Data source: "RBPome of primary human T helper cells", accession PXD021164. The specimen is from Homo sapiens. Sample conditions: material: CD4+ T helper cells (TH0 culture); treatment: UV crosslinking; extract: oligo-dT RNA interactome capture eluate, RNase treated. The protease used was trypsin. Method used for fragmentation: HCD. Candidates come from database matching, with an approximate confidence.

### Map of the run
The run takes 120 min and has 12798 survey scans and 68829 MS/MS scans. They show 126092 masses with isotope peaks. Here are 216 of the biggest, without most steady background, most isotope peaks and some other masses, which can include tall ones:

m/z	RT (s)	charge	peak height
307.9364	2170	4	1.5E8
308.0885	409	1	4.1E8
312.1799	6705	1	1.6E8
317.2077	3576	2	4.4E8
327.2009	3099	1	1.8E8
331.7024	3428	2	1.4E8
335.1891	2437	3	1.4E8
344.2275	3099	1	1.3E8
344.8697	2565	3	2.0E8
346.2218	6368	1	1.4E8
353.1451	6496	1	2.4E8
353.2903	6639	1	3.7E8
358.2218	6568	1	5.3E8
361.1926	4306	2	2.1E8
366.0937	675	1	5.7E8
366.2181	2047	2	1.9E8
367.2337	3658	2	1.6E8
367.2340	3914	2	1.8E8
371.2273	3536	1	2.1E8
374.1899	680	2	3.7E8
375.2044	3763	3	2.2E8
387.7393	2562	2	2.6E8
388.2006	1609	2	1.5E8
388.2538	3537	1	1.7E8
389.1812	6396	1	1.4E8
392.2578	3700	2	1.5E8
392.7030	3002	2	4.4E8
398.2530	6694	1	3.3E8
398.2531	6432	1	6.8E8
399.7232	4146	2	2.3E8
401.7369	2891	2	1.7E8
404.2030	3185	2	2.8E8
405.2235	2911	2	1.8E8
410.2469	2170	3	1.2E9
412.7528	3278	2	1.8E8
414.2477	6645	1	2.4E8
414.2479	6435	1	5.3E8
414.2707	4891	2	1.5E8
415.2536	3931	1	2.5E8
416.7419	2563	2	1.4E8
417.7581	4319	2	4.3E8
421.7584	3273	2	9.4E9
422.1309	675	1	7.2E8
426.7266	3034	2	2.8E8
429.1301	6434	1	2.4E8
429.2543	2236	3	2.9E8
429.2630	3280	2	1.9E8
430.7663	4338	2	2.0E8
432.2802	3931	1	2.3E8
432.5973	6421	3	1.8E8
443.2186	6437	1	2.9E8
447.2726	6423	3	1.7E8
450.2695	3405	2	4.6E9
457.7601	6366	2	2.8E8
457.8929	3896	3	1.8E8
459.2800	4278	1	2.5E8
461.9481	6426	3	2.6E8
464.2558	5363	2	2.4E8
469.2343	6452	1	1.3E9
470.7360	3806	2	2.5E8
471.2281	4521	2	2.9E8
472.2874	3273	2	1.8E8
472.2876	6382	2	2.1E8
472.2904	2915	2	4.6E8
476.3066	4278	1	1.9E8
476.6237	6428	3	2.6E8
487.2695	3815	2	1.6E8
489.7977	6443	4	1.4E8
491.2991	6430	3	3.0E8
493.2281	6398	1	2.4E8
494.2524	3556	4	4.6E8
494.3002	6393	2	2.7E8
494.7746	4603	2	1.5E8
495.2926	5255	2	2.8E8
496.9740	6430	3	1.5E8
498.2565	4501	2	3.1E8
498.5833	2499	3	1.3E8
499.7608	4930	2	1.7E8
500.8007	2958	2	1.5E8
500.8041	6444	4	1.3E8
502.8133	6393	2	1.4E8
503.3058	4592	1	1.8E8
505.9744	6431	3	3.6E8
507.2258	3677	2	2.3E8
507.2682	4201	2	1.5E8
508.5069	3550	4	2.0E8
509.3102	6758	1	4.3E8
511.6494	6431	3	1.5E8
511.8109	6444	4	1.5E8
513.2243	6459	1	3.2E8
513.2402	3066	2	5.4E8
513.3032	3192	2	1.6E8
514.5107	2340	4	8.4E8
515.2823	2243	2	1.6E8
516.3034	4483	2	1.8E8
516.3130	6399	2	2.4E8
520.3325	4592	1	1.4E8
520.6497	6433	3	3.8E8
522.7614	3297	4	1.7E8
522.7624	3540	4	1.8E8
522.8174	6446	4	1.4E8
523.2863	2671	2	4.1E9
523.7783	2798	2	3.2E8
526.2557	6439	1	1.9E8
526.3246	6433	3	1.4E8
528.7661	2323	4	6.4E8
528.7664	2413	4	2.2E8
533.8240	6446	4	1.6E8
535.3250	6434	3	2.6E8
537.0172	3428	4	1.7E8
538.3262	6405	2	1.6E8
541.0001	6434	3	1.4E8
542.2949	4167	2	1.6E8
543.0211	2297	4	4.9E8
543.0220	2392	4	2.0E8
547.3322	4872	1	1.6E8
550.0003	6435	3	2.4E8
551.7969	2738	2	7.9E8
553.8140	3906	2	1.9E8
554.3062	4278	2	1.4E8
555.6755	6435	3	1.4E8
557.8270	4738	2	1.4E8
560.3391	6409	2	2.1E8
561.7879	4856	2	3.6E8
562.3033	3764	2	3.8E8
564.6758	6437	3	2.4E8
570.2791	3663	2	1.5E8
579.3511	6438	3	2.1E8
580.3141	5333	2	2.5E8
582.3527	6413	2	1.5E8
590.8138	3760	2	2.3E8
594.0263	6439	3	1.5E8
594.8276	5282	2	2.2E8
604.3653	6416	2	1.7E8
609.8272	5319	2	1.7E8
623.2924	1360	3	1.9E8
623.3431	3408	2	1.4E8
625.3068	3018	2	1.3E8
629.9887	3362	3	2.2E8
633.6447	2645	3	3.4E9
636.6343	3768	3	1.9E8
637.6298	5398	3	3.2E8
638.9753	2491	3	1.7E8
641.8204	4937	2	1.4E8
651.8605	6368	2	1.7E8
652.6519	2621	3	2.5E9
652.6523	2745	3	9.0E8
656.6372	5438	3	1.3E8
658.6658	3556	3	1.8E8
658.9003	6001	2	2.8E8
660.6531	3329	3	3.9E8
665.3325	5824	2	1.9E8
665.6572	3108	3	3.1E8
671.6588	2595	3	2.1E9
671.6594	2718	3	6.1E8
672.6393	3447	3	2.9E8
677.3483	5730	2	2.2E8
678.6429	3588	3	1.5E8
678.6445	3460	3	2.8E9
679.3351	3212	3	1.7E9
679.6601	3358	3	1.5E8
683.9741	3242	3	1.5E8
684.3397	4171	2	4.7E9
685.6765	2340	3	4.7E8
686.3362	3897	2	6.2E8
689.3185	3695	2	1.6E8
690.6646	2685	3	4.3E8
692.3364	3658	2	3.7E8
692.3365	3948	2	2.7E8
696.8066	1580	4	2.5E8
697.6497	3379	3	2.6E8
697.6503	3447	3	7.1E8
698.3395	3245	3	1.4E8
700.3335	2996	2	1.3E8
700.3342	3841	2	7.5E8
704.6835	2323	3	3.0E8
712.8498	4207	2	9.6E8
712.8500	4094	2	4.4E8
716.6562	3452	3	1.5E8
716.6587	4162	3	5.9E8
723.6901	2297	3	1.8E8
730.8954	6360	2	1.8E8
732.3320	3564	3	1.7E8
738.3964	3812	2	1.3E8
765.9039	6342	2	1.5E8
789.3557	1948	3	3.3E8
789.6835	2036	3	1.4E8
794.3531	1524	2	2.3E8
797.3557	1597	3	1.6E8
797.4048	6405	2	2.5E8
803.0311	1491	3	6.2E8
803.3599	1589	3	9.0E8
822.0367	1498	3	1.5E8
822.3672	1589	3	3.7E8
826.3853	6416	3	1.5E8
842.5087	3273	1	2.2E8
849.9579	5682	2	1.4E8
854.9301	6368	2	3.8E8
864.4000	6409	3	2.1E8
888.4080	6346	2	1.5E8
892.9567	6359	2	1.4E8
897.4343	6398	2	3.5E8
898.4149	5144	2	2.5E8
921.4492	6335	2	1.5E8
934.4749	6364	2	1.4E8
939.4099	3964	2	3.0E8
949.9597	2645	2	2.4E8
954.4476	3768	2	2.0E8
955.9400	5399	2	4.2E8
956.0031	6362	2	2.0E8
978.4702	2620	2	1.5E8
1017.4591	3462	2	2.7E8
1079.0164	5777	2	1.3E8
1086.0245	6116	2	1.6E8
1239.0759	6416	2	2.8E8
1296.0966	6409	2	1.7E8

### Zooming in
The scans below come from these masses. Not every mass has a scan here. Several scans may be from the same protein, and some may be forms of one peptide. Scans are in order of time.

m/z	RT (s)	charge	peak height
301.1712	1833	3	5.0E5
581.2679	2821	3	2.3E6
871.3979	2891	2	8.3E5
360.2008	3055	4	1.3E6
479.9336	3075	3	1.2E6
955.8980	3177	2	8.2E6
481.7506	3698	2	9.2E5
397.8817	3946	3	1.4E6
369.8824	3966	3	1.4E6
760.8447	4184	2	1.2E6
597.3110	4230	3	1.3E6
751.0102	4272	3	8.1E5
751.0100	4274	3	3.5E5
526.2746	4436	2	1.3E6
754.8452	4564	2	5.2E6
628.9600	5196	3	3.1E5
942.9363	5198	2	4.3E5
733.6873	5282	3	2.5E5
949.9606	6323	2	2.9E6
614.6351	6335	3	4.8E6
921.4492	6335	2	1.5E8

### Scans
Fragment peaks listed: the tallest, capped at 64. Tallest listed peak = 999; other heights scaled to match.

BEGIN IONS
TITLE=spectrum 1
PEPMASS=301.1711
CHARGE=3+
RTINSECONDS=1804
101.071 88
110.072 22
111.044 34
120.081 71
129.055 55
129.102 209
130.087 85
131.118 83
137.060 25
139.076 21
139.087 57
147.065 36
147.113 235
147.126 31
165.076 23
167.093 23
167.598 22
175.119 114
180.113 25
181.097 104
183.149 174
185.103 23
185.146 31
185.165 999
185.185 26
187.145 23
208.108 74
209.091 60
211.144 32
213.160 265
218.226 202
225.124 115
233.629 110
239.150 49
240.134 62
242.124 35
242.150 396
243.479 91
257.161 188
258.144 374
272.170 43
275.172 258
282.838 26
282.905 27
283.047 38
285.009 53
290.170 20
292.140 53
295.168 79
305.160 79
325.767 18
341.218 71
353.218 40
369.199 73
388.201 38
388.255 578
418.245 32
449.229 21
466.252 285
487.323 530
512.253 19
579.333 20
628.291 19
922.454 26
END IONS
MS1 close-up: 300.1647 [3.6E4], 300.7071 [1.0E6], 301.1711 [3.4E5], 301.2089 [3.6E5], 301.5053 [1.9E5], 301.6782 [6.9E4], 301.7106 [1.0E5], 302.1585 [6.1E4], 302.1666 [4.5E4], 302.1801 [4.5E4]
Suggested sequence: QPPLPH[+57.0215]R (confidence 90%)
Annotation: [(466.252, "y(3)"), (175.119, "y(1)"), (233.629, "y(3)^2"), (101.071, "a(1)"), (305.160, "b(3)-H2O"), (295.168, "prec-H2O^3"), (208.108, "b(2)-H2O"), (369.199, "y(2)"), (209.091, "b(2)-NH3"), (418.245, "b(4)-H2O"), (185.103, "y(2)^2"), (110.072, "Imm-H"), (449.229, "y(3)-NH3"), (579.333, "y(4)"), (290.170, "y(4)^2")]

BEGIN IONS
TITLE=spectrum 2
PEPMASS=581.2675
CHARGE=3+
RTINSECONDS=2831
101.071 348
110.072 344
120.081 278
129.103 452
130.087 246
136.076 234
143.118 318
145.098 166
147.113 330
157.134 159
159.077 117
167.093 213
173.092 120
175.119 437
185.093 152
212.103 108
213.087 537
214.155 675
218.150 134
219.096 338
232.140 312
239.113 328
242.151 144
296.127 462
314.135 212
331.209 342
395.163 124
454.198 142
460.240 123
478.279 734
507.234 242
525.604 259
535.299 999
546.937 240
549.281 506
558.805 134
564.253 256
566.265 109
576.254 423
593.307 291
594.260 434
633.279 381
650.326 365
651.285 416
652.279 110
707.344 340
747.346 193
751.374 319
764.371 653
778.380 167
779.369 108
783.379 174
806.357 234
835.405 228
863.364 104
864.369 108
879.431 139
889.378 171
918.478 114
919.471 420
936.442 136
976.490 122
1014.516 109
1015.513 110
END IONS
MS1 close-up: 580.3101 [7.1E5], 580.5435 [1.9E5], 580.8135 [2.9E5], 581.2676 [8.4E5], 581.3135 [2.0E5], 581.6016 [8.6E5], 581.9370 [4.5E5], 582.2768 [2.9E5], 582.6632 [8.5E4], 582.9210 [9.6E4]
Suggested sequence: no reliable match

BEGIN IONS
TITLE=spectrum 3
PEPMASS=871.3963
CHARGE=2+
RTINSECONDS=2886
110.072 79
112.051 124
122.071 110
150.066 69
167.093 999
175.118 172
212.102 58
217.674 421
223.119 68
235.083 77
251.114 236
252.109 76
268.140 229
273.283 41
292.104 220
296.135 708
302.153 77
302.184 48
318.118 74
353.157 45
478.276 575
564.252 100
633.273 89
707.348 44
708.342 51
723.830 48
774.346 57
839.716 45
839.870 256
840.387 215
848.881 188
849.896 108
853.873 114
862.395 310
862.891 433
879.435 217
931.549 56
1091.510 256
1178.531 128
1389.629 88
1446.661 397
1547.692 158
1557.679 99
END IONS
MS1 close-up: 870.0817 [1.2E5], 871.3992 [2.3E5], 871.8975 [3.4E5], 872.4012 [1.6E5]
Suggested sequence: H[+57.0215]TGPNSPDTANDGFVR (confidence 80%); [+57.0215]-HTGPNSPDTANDGFVR (confidence 5%)
These differ only in where the modification sits.
Annotation for the first candidate: [(167.093, "a(1)"), (296.135, "b(2)"), (478.276, "y(4)"), (862.891, "prec-NH3^2"), (1446.661, "y(14)"), (862.395, "prec-H2O^2"), (1091.510, "y(10)"), (268.140, "a(2)"), (879.435, "y(8)"), (175.118, "y(1)"), (1547.692, "y(15)"), (1178.531, "y(11)"), (564.252, "b(5)"), (633.273, "b(6)-H2O"), (1389.629, "y(13)"), (110.072, "Imm-H"), (212.102, "int. PN"), (774.346, "y(15)^2"), (723.830, "y(14)^2"), (353.157, "b(3)"), (707.348, "y(6)")]

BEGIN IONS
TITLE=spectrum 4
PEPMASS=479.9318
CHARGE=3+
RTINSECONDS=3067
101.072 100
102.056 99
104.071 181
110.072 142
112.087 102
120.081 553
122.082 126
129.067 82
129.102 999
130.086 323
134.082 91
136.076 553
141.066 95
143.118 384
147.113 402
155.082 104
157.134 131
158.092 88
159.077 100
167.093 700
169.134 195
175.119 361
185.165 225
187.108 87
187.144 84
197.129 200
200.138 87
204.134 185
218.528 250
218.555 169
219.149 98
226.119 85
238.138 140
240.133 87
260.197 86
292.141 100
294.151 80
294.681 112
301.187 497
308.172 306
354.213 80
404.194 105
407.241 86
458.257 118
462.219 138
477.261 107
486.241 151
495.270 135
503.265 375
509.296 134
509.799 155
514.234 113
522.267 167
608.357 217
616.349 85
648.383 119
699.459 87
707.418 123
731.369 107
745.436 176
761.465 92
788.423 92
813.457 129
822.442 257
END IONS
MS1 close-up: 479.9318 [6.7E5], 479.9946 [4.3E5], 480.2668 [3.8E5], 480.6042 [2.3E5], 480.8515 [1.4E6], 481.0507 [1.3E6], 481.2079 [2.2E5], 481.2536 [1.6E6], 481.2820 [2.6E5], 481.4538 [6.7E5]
Suggested sequence: KQM[+15.9949]VIDVLH[+57.0215]PGK (confidence 90%)
Annotation: [(129.102, "y(1)-H2O"), (120.081, "b(2)-H2O^2"), (301.187, "y(3)"), (147.113, "y(1)"), (503.265, "b(4)"), (130.086, "y(1)-NH3"), (822.442, "y(7)"), (608.357, "y(5)"), (204.134, "y(2)"), (522.267, "int. DVLH[+57.0215]"), (509.799, "y(9)-NH3^2 iso1"), (486.241, "b(4)-NH3"), (110.072, "Imm-H"), (495.270, "y(4)"), (509.296, "y(9)-NH3^2"), (707.418, "y(6)"), (477.261, "y(4)-H2O"), (731.369, "b(6)"), (404.194, "b(3)"), (101.072, "Imm-Q"), (187.108, "y(2)-NH3"), (240.133, "b(2)-NH3"), (407.241, "int. VLH[+57.0215]"), (616.349, "b(5)"), (354.213, "y(6)^2")]

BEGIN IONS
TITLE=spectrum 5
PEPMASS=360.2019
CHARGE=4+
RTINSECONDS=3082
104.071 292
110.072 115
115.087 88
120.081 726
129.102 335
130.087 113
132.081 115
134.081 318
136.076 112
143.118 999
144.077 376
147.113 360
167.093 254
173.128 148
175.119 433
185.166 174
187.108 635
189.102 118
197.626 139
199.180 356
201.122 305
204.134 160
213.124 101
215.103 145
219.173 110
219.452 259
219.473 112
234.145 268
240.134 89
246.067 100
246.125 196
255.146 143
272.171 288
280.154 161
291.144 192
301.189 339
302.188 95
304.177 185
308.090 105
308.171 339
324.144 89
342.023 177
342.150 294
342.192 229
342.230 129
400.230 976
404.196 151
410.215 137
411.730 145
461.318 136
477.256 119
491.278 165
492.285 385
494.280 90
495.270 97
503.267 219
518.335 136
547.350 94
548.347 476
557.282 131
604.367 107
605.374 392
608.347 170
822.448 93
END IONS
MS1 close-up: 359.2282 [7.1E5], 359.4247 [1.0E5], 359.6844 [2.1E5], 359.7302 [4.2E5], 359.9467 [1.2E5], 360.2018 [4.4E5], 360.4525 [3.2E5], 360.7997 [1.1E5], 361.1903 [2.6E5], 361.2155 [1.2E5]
Same neutral mass as scan 4, at another charge and at about the same time. Recurring here: that scan's b(3), b(4), y(1), y(2), y(3), y(4), y(5) and y(7).
Suggested sequence: KQM[+15.9949]VIDVLH[+57.0215]PGK (confidence 90%)
Annotation: [(187.108, "y(2)-NH3"), (147.113, "y(1)"), (301.189, "y(3)"), (129.102, "y(1)-H2O"), (503.267, "b(4)"), (608.347, "y(5)"), (204.134, "y(2)"), (404.196, "b(3)"), (411.730, "y(7)^2"), (477.256, "y(4)-H2O"), (110.072, "Imm-H"), (130.087, "y(1)-NH3"), (495.270, "y(4)"), (822.448, "y(7)"), (240.134, "b(2)-NH3")]

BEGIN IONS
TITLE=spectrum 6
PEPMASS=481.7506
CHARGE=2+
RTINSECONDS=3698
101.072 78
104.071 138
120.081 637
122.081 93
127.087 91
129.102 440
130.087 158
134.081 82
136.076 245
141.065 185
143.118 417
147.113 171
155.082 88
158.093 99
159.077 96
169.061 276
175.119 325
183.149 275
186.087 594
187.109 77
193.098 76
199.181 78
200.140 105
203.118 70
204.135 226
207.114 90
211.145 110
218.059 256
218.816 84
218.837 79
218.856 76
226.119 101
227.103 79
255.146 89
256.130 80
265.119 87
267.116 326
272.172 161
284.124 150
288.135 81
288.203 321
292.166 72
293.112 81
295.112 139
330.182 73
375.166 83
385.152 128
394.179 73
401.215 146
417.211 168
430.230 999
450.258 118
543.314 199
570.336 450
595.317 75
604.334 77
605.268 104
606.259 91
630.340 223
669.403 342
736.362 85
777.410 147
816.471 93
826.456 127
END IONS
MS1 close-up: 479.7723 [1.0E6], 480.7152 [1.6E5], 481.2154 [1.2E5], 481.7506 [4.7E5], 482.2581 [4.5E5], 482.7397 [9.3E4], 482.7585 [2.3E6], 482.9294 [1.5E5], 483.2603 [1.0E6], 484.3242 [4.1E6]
Suggested sequence: ANFSLPE[+57.0215]K (confidence 75%); something unlisted (confidence 25%)
Annotation: [(430.230, "y(3)"), (120.081, "Imm-F"), (186.087, "b(2)"), (129.102, "y(1)-H2O"), (169.061, "b(2)-NH3"), (630.340, "y(5)"), (543.314, "y(4)"), (147.113, "y(1)"), (130.087, "y(1)-NH3"), (777.410, "y(6)"), (158.093, "a(2)")]

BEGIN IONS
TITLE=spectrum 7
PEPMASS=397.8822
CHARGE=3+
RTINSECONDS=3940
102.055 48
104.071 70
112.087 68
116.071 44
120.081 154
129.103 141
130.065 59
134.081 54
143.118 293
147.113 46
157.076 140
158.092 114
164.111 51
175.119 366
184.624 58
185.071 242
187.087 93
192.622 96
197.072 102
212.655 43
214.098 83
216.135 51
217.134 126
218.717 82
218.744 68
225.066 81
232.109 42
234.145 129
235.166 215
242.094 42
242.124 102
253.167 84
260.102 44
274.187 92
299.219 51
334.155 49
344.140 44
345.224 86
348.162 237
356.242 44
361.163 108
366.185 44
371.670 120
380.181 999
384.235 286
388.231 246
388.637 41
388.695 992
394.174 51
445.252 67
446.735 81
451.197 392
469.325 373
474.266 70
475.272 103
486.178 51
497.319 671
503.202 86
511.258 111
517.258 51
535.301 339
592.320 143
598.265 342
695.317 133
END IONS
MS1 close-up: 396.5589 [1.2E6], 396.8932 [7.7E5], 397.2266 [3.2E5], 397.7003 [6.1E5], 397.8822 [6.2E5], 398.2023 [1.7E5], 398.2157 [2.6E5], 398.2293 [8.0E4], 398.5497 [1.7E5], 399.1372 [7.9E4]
Suggested sequence: [+57.0215]-LRGLPFGC[+57.0215]SK (confidence 70%); something unlisted (confidence 30%)
Annotation: [(497.319, "b(4)"), (451.197, "y(4)"), (469.325, "a(4)"), (598.265, "y(5)"), (143.118, "a(1)"), (384.235, "b(3)"), (348.162, "y(6)^2"), (120.081, "Imm-F"), (129.103, "y(1)-H2O"), (695.317, "y(6)"), (234.145, "y(2)"), (192.622, "b(3)^2"), (112.087, "Imm-R-NH3"), (216.135, "y(2)-H2O"), (299.219, "a(2)"), (394.174, "y(3)"), (164.111, "b(2)^2"), (147.113, "y(1)"), (356.242, "a(3)")]

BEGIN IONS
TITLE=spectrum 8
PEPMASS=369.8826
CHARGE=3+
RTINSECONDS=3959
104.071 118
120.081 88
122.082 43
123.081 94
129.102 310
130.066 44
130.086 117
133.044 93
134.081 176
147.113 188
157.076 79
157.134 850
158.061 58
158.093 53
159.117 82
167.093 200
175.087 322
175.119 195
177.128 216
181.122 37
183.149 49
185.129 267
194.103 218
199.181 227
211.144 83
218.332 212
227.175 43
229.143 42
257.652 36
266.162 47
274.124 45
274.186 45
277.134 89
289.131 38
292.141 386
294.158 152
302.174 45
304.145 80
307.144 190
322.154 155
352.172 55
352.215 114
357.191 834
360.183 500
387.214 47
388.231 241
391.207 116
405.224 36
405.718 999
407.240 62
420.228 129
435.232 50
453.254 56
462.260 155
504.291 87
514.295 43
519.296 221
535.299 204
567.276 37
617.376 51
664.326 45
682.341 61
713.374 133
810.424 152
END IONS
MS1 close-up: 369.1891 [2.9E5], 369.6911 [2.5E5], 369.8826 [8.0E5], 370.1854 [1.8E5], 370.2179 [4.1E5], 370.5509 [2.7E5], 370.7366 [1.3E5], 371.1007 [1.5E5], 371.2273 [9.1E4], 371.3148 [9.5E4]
Suggested sequence: ALLPH[+57.0215]VLC[+57.0215]K (confidence 90%)
Annotation: [(405.718, "y(6)^2"), (157.134, "a(2)"), (357.191, "y(5)^2"), (292.141, "int. PH[+57.0215]"), (129.102, "y(1)-H2O"), (185.129, "b(2)"), (199.181, "int. LL-CO"), (519.296, "y(4)"), (307.144, "y(2)"), (147.113, "y(1)"), (462.260, "y(7)^2"), (294.158, "int. H[+57.0215]V"), (810.424, "y(6)"), (713.374, "y(5)"), (420.228, "y(3)"), (130.086, "y(1)-NH3"), (391.207, "int. PH[+57.0215]V"), (133.044, "Imm-C(cam)"), (504.291, "int. LPH[+57.0215]V"), (211.144, "int. LP"), (407.240, "int. H[+57.0215]VL"), (183.149, "int. LP-CO"), (266.162, "int. H[+57.0215]V-CO"), (274.124, "int. LC[+57.0215]"), (664.326, "int. PH[+57.0215]VLC[+57.0215]"), (227.175, "int. LL"), (289.131, "y(2)-H2O"), (405.224, "int. LPH[+57.0215]")]

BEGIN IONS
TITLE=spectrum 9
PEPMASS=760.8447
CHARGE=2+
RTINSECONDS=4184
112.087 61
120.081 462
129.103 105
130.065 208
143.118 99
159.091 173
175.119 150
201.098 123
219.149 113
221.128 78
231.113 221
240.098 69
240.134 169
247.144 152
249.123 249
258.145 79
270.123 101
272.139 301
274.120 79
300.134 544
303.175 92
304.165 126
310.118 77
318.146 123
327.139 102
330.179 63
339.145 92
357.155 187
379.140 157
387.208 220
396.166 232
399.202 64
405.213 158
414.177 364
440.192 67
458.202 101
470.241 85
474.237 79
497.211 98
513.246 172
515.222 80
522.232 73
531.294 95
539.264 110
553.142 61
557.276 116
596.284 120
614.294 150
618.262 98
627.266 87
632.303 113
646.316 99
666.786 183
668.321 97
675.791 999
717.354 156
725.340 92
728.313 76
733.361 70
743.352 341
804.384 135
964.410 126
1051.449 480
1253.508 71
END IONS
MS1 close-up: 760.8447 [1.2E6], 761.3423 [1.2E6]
Suggested sequence: GLPW[+15.9949]SC[+57.0215]SADEVQR (confidence 75%); something unlisted (confidence 25%)
Annotation: [(675.791, "y(11)^2"), (1051.449, "y(9)"), (666.786, "y(11)-H2O^2"), (159.091, "Imm-W"), (717.354, "y(6)"), (175.119, "y(1)"), (804.384, "y(7)"), (964.410, "y(8)"), (557.276, "b(5)"), (539.264, "b(5)-H2O"), (143.118, "a(2)"), (646.316, "y(5)"), (618.262, "y(10)-H2O^2"), (531.294, "y(4)"), (303.175, "y(2)"), (627.266, "y(10)^2"), (470.241, "b(4)"), (112.087, "Imm-R-NH3")]

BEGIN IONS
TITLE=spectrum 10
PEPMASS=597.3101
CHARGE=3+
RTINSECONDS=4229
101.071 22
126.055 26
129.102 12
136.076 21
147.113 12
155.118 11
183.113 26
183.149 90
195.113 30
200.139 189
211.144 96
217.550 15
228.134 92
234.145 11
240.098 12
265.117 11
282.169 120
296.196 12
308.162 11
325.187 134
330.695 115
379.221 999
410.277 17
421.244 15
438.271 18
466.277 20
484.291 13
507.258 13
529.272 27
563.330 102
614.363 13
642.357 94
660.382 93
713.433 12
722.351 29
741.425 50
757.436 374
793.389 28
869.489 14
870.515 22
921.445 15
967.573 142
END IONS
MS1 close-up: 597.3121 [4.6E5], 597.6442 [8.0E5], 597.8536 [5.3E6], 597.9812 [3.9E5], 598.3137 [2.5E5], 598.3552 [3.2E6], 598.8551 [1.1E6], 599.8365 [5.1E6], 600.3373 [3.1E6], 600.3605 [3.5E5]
Suggested sequence: [+57.0215]-SRDLLVQQASQC[+57.0215]LSK (confidence 20%); SRD[+57.0215]LLVQQASQC[+57.0215]LSK (confidence 15%); something unlisted (confidence 65%)
These differ only in where the modification sits.
Annotation for the first candidate: [(642.357, "b(5)"), (741.425, "b(6)"), (722.351, "y(6)"), (793.389, "y(7)"), (529.272, "b(4)"), (101.071, "Imm-Q"), (921.445, "y(8)"), (869.489, "b(7)"), (507.258, "y(4)"), (614.363, "a(5)"), (129.102, "y(1)-H2O"), (713.433, "a(6)"), (147.113, "y(1)"), (234.145, "y(2)")]

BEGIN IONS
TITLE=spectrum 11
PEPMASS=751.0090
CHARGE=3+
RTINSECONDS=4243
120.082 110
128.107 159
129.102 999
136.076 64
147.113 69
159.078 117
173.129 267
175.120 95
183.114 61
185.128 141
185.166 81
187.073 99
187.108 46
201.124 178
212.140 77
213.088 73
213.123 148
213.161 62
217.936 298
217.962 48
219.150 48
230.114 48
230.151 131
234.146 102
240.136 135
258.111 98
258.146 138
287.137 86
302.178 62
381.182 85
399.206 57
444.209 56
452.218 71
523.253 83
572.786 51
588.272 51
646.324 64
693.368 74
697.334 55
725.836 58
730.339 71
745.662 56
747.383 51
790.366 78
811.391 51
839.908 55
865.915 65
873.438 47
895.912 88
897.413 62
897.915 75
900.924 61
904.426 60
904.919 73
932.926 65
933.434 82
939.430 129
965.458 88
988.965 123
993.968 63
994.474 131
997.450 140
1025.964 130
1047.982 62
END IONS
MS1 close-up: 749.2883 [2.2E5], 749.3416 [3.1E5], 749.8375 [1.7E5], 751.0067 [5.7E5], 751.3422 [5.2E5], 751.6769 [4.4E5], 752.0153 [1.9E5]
Suggested sequence: VTGEADVEFATH[+57.0215]EDAVAAM[+15.9949]SK (confidence 25%); VTGEADVE[+57.0215]FATHEDAVAAM[+15.9949]SK (confidence 20%); VTGEAD[+57.0215]VEFATHEDAVAAM[+15.9949]SK (confidence 10%); VTGEADVEFATHE[+57.0215]DAVAAM[+15.9949]SK (confidence 10%); something unlisted (confidence 35%)
These differ only in where the modification sits.
Annotation for the first candidate: [(129.102, "y(1)-H2O"), (173.129, "a(2)"), (201.124, "b(2)"), (997.450, "y(18)^2"), (258.146, "b(3)"), (240.136, "b(3)-H2O"), (230.151, "a(3)"), (1025.964, "y(19)^2"), (120.082, "Imm-F"), (234.146, "y(2)"), (258.111, "int. GEA"), (381.182, "y(3)"), (523.253, "y(5)"), (933.434, "y(17)^2 iso1"), (790.366, "y(14)^2"), (897.915, "y(16)^2 iso1"), (693.368, "y(7)"), (452.218, "y(4)"), (147.113, "y(1)"), (932.926, "y(17)^2"), (897.413, "y(16)^2"), (900.924, "y(17)-CH4SO^2"), (183.114, "b(2)-H2O"), (725.836, "y(13)^2"), (873.438, "y(9)-CH4SO")]

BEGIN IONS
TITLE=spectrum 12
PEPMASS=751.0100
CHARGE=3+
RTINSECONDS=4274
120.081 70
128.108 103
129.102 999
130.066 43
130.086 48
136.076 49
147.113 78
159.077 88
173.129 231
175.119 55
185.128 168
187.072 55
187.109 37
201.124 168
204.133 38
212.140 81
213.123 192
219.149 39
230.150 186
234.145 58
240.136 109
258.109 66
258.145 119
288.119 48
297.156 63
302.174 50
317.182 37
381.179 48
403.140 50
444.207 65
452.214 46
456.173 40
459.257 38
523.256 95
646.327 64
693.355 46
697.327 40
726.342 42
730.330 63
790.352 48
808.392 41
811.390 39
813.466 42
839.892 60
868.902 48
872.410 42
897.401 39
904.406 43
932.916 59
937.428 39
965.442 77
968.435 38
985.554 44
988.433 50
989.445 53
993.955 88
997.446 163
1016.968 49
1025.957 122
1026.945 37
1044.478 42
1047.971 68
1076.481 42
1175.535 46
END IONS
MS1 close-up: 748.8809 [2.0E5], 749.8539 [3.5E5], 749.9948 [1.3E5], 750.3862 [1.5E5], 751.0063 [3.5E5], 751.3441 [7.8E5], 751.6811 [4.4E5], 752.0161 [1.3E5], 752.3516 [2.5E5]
Suggested sequence: VTGEADVE[+57.0215]FATHEDAVAAM[+15.9949]SK (confidence 40%); VTGE[+57.0215]ADVEFATHEDAVAAM[+15.9949]SK (confidence 15%); [+57.0215]-VTGEADVEFATHEDAVAAM[+15.9949]SK (confidence 10%); something unlisted (confidence 35%)
These differ only in where the modification sits.
Annotation for the first candidate: [(129.102, "y(1)-H2O"), (173.129, "a(2)"), (230.150, "a(3)"), (201.124, "b(2)"), (997.446, "y(18)^2"), (1025.957, "y(19)^2"), (258.145, "b(3)"), (240.136, "b(3)-H2O"), (523.256, "y(5)"), (993.955, "y(19)-CH4SO^2"), (147.113, "y(1)"), (965.442, "y(18)-CH4SO^2"), (120.081, "Imm-F"), (258.109, "int. GEA"), (839.892, "y(15)^2"), (932.916, "y(17)^2"), (234.145, "y(2)"), (988.433, "y(18)-H2O^2"), (130.086, "y(1)-NH3"), (288.119, "int. TGE"), (790.352, "y(14)^2"), (381.179, "y(3)"), (452.214, "y(4)"), (1175.535, "y(11)"), (693.355, "y(7)"), (1076.481, "b(10)"), (808.392, "y(8)"), (697.327, "y(13)^2"), (897.401, "y(16)^2"), (937.428, "y(9)"), (459.257, "y(5)-CH4SO"), (317.182, "y(3)-CH4SO")]

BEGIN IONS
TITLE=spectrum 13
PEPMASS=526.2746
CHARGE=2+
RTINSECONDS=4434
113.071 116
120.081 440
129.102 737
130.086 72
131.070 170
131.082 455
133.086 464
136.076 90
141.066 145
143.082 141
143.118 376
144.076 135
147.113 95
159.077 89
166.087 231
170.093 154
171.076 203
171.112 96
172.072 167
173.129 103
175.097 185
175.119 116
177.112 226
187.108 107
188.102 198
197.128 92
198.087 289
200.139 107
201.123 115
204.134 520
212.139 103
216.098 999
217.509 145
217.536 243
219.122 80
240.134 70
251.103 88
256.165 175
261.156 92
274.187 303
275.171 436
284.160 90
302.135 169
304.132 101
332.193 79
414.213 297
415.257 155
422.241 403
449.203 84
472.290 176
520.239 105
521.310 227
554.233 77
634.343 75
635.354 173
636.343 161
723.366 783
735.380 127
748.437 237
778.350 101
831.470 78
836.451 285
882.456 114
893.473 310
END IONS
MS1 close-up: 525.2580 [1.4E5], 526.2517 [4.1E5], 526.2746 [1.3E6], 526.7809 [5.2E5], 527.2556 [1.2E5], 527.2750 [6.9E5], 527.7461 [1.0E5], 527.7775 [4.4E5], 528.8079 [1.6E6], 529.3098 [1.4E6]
Suggested sequence: [+57.0215]-ASLSDIGFGK (confidence 70%); something unlisted (confidence 30%)
Annotation: [(216.098, "b(2)"), (723.366, "y(7)"), (129.102, "y(1)-H2O"), (204.134, "y(2)"), (120.081, "Imm-F"), (198.087, "b(2)-H2O"), (836.451, "y(8)"), (521.310, "y(5)"), (188.102, "a(2)"), (187.108, "y(2)-NH3"), (147.113, "y(1)"), (261.156, "y(5)^2"), (130.086, "y(1)-NH3")]

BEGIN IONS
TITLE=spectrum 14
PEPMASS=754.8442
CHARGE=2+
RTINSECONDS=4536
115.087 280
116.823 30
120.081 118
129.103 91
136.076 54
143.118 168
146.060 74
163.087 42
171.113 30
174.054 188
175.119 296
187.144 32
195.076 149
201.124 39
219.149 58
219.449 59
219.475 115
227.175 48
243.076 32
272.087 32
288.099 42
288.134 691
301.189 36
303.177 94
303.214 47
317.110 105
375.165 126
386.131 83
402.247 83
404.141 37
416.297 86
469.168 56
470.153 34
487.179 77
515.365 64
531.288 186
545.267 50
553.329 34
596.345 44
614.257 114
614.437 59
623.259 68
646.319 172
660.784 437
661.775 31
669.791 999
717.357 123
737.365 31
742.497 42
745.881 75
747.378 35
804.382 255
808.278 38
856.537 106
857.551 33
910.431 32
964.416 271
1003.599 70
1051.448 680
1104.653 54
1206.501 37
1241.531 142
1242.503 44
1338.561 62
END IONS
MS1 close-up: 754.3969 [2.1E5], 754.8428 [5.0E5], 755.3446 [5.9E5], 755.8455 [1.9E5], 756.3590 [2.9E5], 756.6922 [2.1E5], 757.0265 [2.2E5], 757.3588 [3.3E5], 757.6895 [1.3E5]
Suggested sequence: GLPW[+3.9949]SC[+57.0215]SADEVQR (confidence 90%)
Annotation: [(669.791, "y(11)^2"), (288.134, "int. PW[+3.9949]"), (1051.448, "y(9)"), (660.784, "y(11)-H2O^2"), (175.119, "y(1)"), (964.416, "y(8)"), (804.382, "y(7)"), (531.288, "y(4)"), (646.319, "y(5)"), (143.118, "a(2)"), (1241.531, "y(10)"), (375.165, "int. PW[+3.9949]S"), (717.357, "y(6)"), (303.177, "y(2)"), (402.247, "y(3)"), (1338.561, "y(11)"), (545.267, "b(5)"), (1206.501, "b(11)"), (171.113, "b(2)")]

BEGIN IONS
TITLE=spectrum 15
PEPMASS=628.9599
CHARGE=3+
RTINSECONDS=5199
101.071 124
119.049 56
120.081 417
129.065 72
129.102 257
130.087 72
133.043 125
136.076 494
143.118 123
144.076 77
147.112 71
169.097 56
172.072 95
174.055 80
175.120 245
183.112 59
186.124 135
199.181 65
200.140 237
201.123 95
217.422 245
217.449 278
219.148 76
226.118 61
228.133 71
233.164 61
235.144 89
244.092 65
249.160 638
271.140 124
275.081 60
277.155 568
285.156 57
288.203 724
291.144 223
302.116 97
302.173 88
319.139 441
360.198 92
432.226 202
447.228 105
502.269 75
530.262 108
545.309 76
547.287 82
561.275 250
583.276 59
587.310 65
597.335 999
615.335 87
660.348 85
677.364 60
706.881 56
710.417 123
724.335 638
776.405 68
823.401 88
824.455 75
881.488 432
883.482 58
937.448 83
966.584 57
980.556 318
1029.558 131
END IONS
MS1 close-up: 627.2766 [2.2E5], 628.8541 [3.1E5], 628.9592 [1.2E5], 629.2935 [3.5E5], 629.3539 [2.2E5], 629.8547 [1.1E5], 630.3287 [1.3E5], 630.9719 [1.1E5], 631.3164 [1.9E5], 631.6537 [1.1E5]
Suggested sequence: [+57.0215]-NFILDQC[+57.0215]NVYNSGQR (confidence 85%); something unlisted (confidence 15%)
Annotation: [(724.335, "y(6)"), (136.076, "Imm-Y"), (319.139, "b(2)"), (120.081, "Imm-F"), (561.275, "y(5)"), (175.120, "y(1)"), (291.144, "a(2)"), (432.226, "b(3)"), (133.043, "Imm-C(cam)"), (101.071, "Imm-Q"), (447.228, "y(4)"), (302.116, "b(2)-NH3"), (172.072, "b(1)"), (360.198, "y(3)"), (823.401, "y(7)"), (660.348, "b(5)"), (937.448, "y(8)"), (144.076, "a(1)"), (545.309, "b(4)")]

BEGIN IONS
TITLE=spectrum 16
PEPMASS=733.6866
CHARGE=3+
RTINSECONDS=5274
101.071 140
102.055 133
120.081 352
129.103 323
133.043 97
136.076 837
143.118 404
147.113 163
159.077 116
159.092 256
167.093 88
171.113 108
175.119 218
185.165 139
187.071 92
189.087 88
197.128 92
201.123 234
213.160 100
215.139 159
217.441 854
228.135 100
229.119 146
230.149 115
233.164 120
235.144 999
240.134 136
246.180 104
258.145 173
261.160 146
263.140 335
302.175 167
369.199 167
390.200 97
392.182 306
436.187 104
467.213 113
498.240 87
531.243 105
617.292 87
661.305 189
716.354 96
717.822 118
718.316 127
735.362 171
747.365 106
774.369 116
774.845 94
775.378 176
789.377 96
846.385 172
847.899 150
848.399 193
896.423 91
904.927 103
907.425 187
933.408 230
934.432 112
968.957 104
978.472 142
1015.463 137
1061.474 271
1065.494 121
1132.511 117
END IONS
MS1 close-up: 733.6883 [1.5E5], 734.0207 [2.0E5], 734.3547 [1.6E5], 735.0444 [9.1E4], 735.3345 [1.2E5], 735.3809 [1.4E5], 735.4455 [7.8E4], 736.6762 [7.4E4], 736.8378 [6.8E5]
Suggested sequence: YVELFLNSTAGASGGAYEH[+57.0215]R (confidence 90%)
Annotation: [(235.144, "a(2)"), (136.076, "Imm-Y"), (120.081, "Imm-F"), (263.140, "b(2)"), (392.182, "b(3)"), (1061.474, "y(10)"), (201.123, "int. VE-CO"), (933.408, "y(8)"), (175.119, "y(1)"), (848.399, "y(16)^2 iso1"), (661.305, "y(4)"), (846.385, "y(7)"), (369.199, "y(2)"), (847.899, "y(16)^2"), (229.119, "int. VE"), (261.160, "int. LF"), (102.055, "Imm-E"), (233.164, "int. LF-CO"), (717.822, "y(14)^2"), (1132.511, "y(11)"), (159.077, "int. AS"), (774.369, "y(15)^2"), (467.213, "y(8)^2"), (531.243, "y(10)^2"), (968.957, "y(18)^2"), (228.135, "int. LN"), (390.200, "int. ELF"), (189.087, "int. ST"), (617.292, "y(12)^2"), (498.240, "y(3)")]

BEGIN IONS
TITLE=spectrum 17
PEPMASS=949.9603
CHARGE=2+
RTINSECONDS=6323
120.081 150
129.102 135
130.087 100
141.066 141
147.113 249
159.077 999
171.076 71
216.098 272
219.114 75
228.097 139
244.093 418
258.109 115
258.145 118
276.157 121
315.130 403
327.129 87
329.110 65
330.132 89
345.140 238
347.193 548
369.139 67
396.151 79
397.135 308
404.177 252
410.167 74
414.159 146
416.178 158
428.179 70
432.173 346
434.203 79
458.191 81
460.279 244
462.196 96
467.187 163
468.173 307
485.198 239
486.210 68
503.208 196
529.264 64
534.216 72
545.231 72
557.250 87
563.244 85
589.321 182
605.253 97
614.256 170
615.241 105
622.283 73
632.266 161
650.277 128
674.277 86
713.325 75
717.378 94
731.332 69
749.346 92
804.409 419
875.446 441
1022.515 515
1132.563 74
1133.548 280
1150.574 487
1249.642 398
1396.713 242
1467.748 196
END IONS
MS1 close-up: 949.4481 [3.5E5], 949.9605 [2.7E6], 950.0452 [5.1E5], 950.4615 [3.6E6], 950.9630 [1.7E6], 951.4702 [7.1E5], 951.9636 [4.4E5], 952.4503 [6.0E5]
Suggested sequence: STGE[+57.0215]AFVQFASQEIAEK (confidence 75%); something unlisted (confidence 25%)
Annotation: [(159.077, "int. TG"), (347.193, "y(3)"), (1022.515, "y(9)"), (1150.574, "y(10)"), (875.446, "y(8)"), (804.409, "y(7)"), (244.093, "int. GE[+57.0215]"), (315.130, "int. GE[+57.0215]A"), (1249.642, "y(11)"), (432.173, "b(4)"), (1133.548, "y(10)-NH3"), (216.098, "int. SQ"), (404.177, "a(4)"), (147.113, "y(1)"), (460.279, "y(4)"), (1396.713, "y(12)"), (485.198, "b(5)-H2O"), (345.140, "int. TGE[+57.0215]"), (1467.748, "y(13)"), (503.208, "b(5)"), (589.321, "y(5)"), (632.266, "b(6)-H2O"), (416.178, "int. TGE[+57.0215]A"), (120.081, "Imm-F"), (414.159, "b(4)-H2O"), (141.066, "int. TG-H2O"), (228.097, "b(3)-H2O"), (129.102, "y(1)-H2O"), (650.277, "b(6)"), (276.157, "y(2)"), (258.145, "y(2)-H2O"), (258.109, "int. E[+57.0215]A"), (130.087, "y(1)-NH3"), (462.196, "int. GE[+57.0215]AF"), (717.378, "y(6)"), (749.346, "b(7)"), (327.129, "int. TGE[+57.0215]-H2O"), (434.203, "int. QFAS"), (219.114, "int. AF"), (1132.563, "y(10)-H2O"), (622.283, "a(6)"), (171.076, "b(2)-H2O"), (731.332, "b(7)-H2O")]

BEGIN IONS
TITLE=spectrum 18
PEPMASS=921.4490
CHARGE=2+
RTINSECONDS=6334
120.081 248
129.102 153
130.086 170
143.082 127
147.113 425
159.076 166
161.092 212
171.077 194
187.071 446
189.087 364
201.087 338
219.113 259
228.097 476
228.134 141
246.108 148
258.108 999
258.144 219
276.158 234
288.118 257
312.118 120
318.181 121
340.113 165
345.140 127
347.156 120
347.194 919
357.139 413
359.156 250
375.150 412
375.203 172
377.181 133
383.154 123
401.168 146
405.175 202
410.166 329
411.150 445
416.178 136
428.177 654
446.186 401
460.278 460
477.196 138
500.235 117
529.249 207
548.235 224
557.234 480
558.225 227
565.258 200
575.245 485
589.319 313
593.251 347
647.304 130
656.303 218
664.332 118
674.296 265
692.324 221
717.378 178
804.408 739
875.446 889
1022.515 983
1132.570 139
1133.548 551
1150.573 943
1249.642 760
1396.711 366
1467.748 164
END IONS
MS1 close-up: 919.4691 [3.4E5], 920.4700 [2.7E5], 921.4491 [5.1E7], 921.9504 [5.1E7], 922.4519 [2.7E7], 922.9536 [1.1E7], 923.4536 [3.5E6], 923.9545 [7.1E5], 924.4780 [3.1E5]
Suggested sequence: STGEAFVQFASQEIAEK (confidence 99%)
Annotation: [(258.108, "int. QE"), (1022.515, "y(9)"), (1150.573, "y(10)"), (347.194, "y(3)"), (875.446, "y(8)"), (1249.642, "y(11)"), (804.408, "y(7)"), (428.177, "b(5)-H2O"), (1133.548, "y(10)-NH3"), (575.245, "b(6)-H2O"), (228.097, "b(3)-H2O"), (460.278, "y(4)"), (187.071, "int. GE"), (147.113, "y(1)"), (357.139, "b(4)-H2O"), (375.150, "b(4)"), (446.186, "b(5)"), (1396.711, "y(12)"), (189.087, "b(2)"), (593.251, "b(6)"), (201.087, "int. EA"), (589.319, "y(5)"), (219.113, "int. AF"), (288.118, "int. TGE"), (359.156, "int. TGEA"), (120.081, "Imm-F"), (276.158, "y(2)"), (692.324, "b(7)"), (258.144, "y(2)-H2O"), (161.092, "a(2)"), (405.175, "int. GEAF"), (565.258, "a(6)"), (171.077, "b(2)-H2O"), (717.378, "y(6)"), (375.203, "int. FVQ"), (130.086, "y(1)-NH3"), (159.076, "int. TG"), (1467.748, "y(13)"), (129.102, "y(1)-H2O"), (246.108, "b(3)"), (228.134, "int. VQ"), (1132.570, "y(10)-H2O"), (416.178, "int. ASQE"), (345.140, "int. SQE"), (318.181, "int. AFV"), (347.156, "a(4)"), (664.332, "a(7)")]

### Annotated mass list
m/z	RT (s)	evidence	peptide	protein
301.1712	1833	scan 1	QPPLPH[+57.0215]R	KHDRBS1
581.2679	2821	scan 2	unknown	-
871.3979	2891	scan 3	H[+57.0215]TGPNSPDTANDGFVR (site uncertain)	HNRNPH1 (or a close relative)
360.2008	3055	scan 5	KQM[+15.9949]VIDVLH[+57.0215]PGK	RPS24
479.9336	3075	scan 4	KQM[+15.9949]VIDVLH[+57.0215]PGK	RPS24
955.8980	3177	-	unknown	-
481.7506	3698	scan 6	ANFSLPE[+57.0215]K (uncertain)	HNRNPUL2, if the peptide is right
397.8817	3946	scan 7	[+57.0215]-LRGLPFGC[+57.0215]SK (uncertain)	HNRNPH1 (or a close relative), if the peptide is right
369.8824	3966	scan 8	ALLPH[+57.0215]VLC[+57.0215]K	HNRNPUL2
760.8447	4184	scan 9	GLPW[+15.9949]SC[+57.0215]SADEVQR (uncertain)	HNRNPH1, if the peptide is right
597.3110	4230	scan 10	[+57.0215]-SRDLLVQQASQC[+57.0215]LSK (only a guess)	HNRNPUL2, if the peptide is right
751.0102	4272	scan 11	VTGEADVEFATH[+57.0215]EDAVAAM[+15.9949]SK (only a guess)	HNRNPH1, if the peptide is right
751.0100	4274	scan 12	VTGEADVE[+57.0215]FATHEDAVAAM[+15.9949]SK (only a guess)	HNRNPH1, if the peptide is right
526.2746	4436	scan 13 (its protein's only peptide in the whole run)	[+57.0215]-ASLSDIGFGK (uncertain)	CDK18, if the peptide is right (rests on one peptide)
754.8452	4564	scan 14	GLPW[+3.9949]SC[+57.0215]SADEVQR	HNRNPH1
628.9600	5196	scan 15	[+57.0215]-NFILDQC[+57.0215]NVYNSGQR	HNRNPUL2
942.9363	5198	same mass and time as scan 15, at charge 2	[+57.0215]-NFILDQC[+57.0215]NVYNSGQR	HNRNPUL2
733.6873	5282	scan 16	YVELFLNSTAGASGGAYEH[+57.0215]R	HNRNPH1
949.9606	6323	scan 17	STGE[+57.0215]AFVQFASQEIAEK (uncertain)	HNRNPH1 (or a close relative), if the peptide is right
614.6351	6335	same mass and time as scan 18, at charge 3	STGEAFVQFASQEIAEK	HNRNPH1 (or a close relative)
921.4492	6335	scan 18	STGEAFVQFASQEIAEK	HNRNPH1 (or a close relative)

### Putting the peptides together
- Scans 3, 14, 16 and 18: 4 peptides of Heterogeneous nuclear ribonucleoprotein H (HNRNPH1, P31943). These scans cover residues 17-29, 99-114, 151-167 and 356-375 of its 449 residues. 2 of the peptides could also come from a close relative. Scans 7, 9, 11, 12 and 17 may belong here too.
- Scans 8 and 15: 2 peptides of Heterogeneous nuclear ribonucleoprotein U-like protein 2 (HNRNPUL2, Q1KMD3). These scans cover residues 398-406 and 532-546 of its 747 residues. Scans 6 and 10 may belong here too.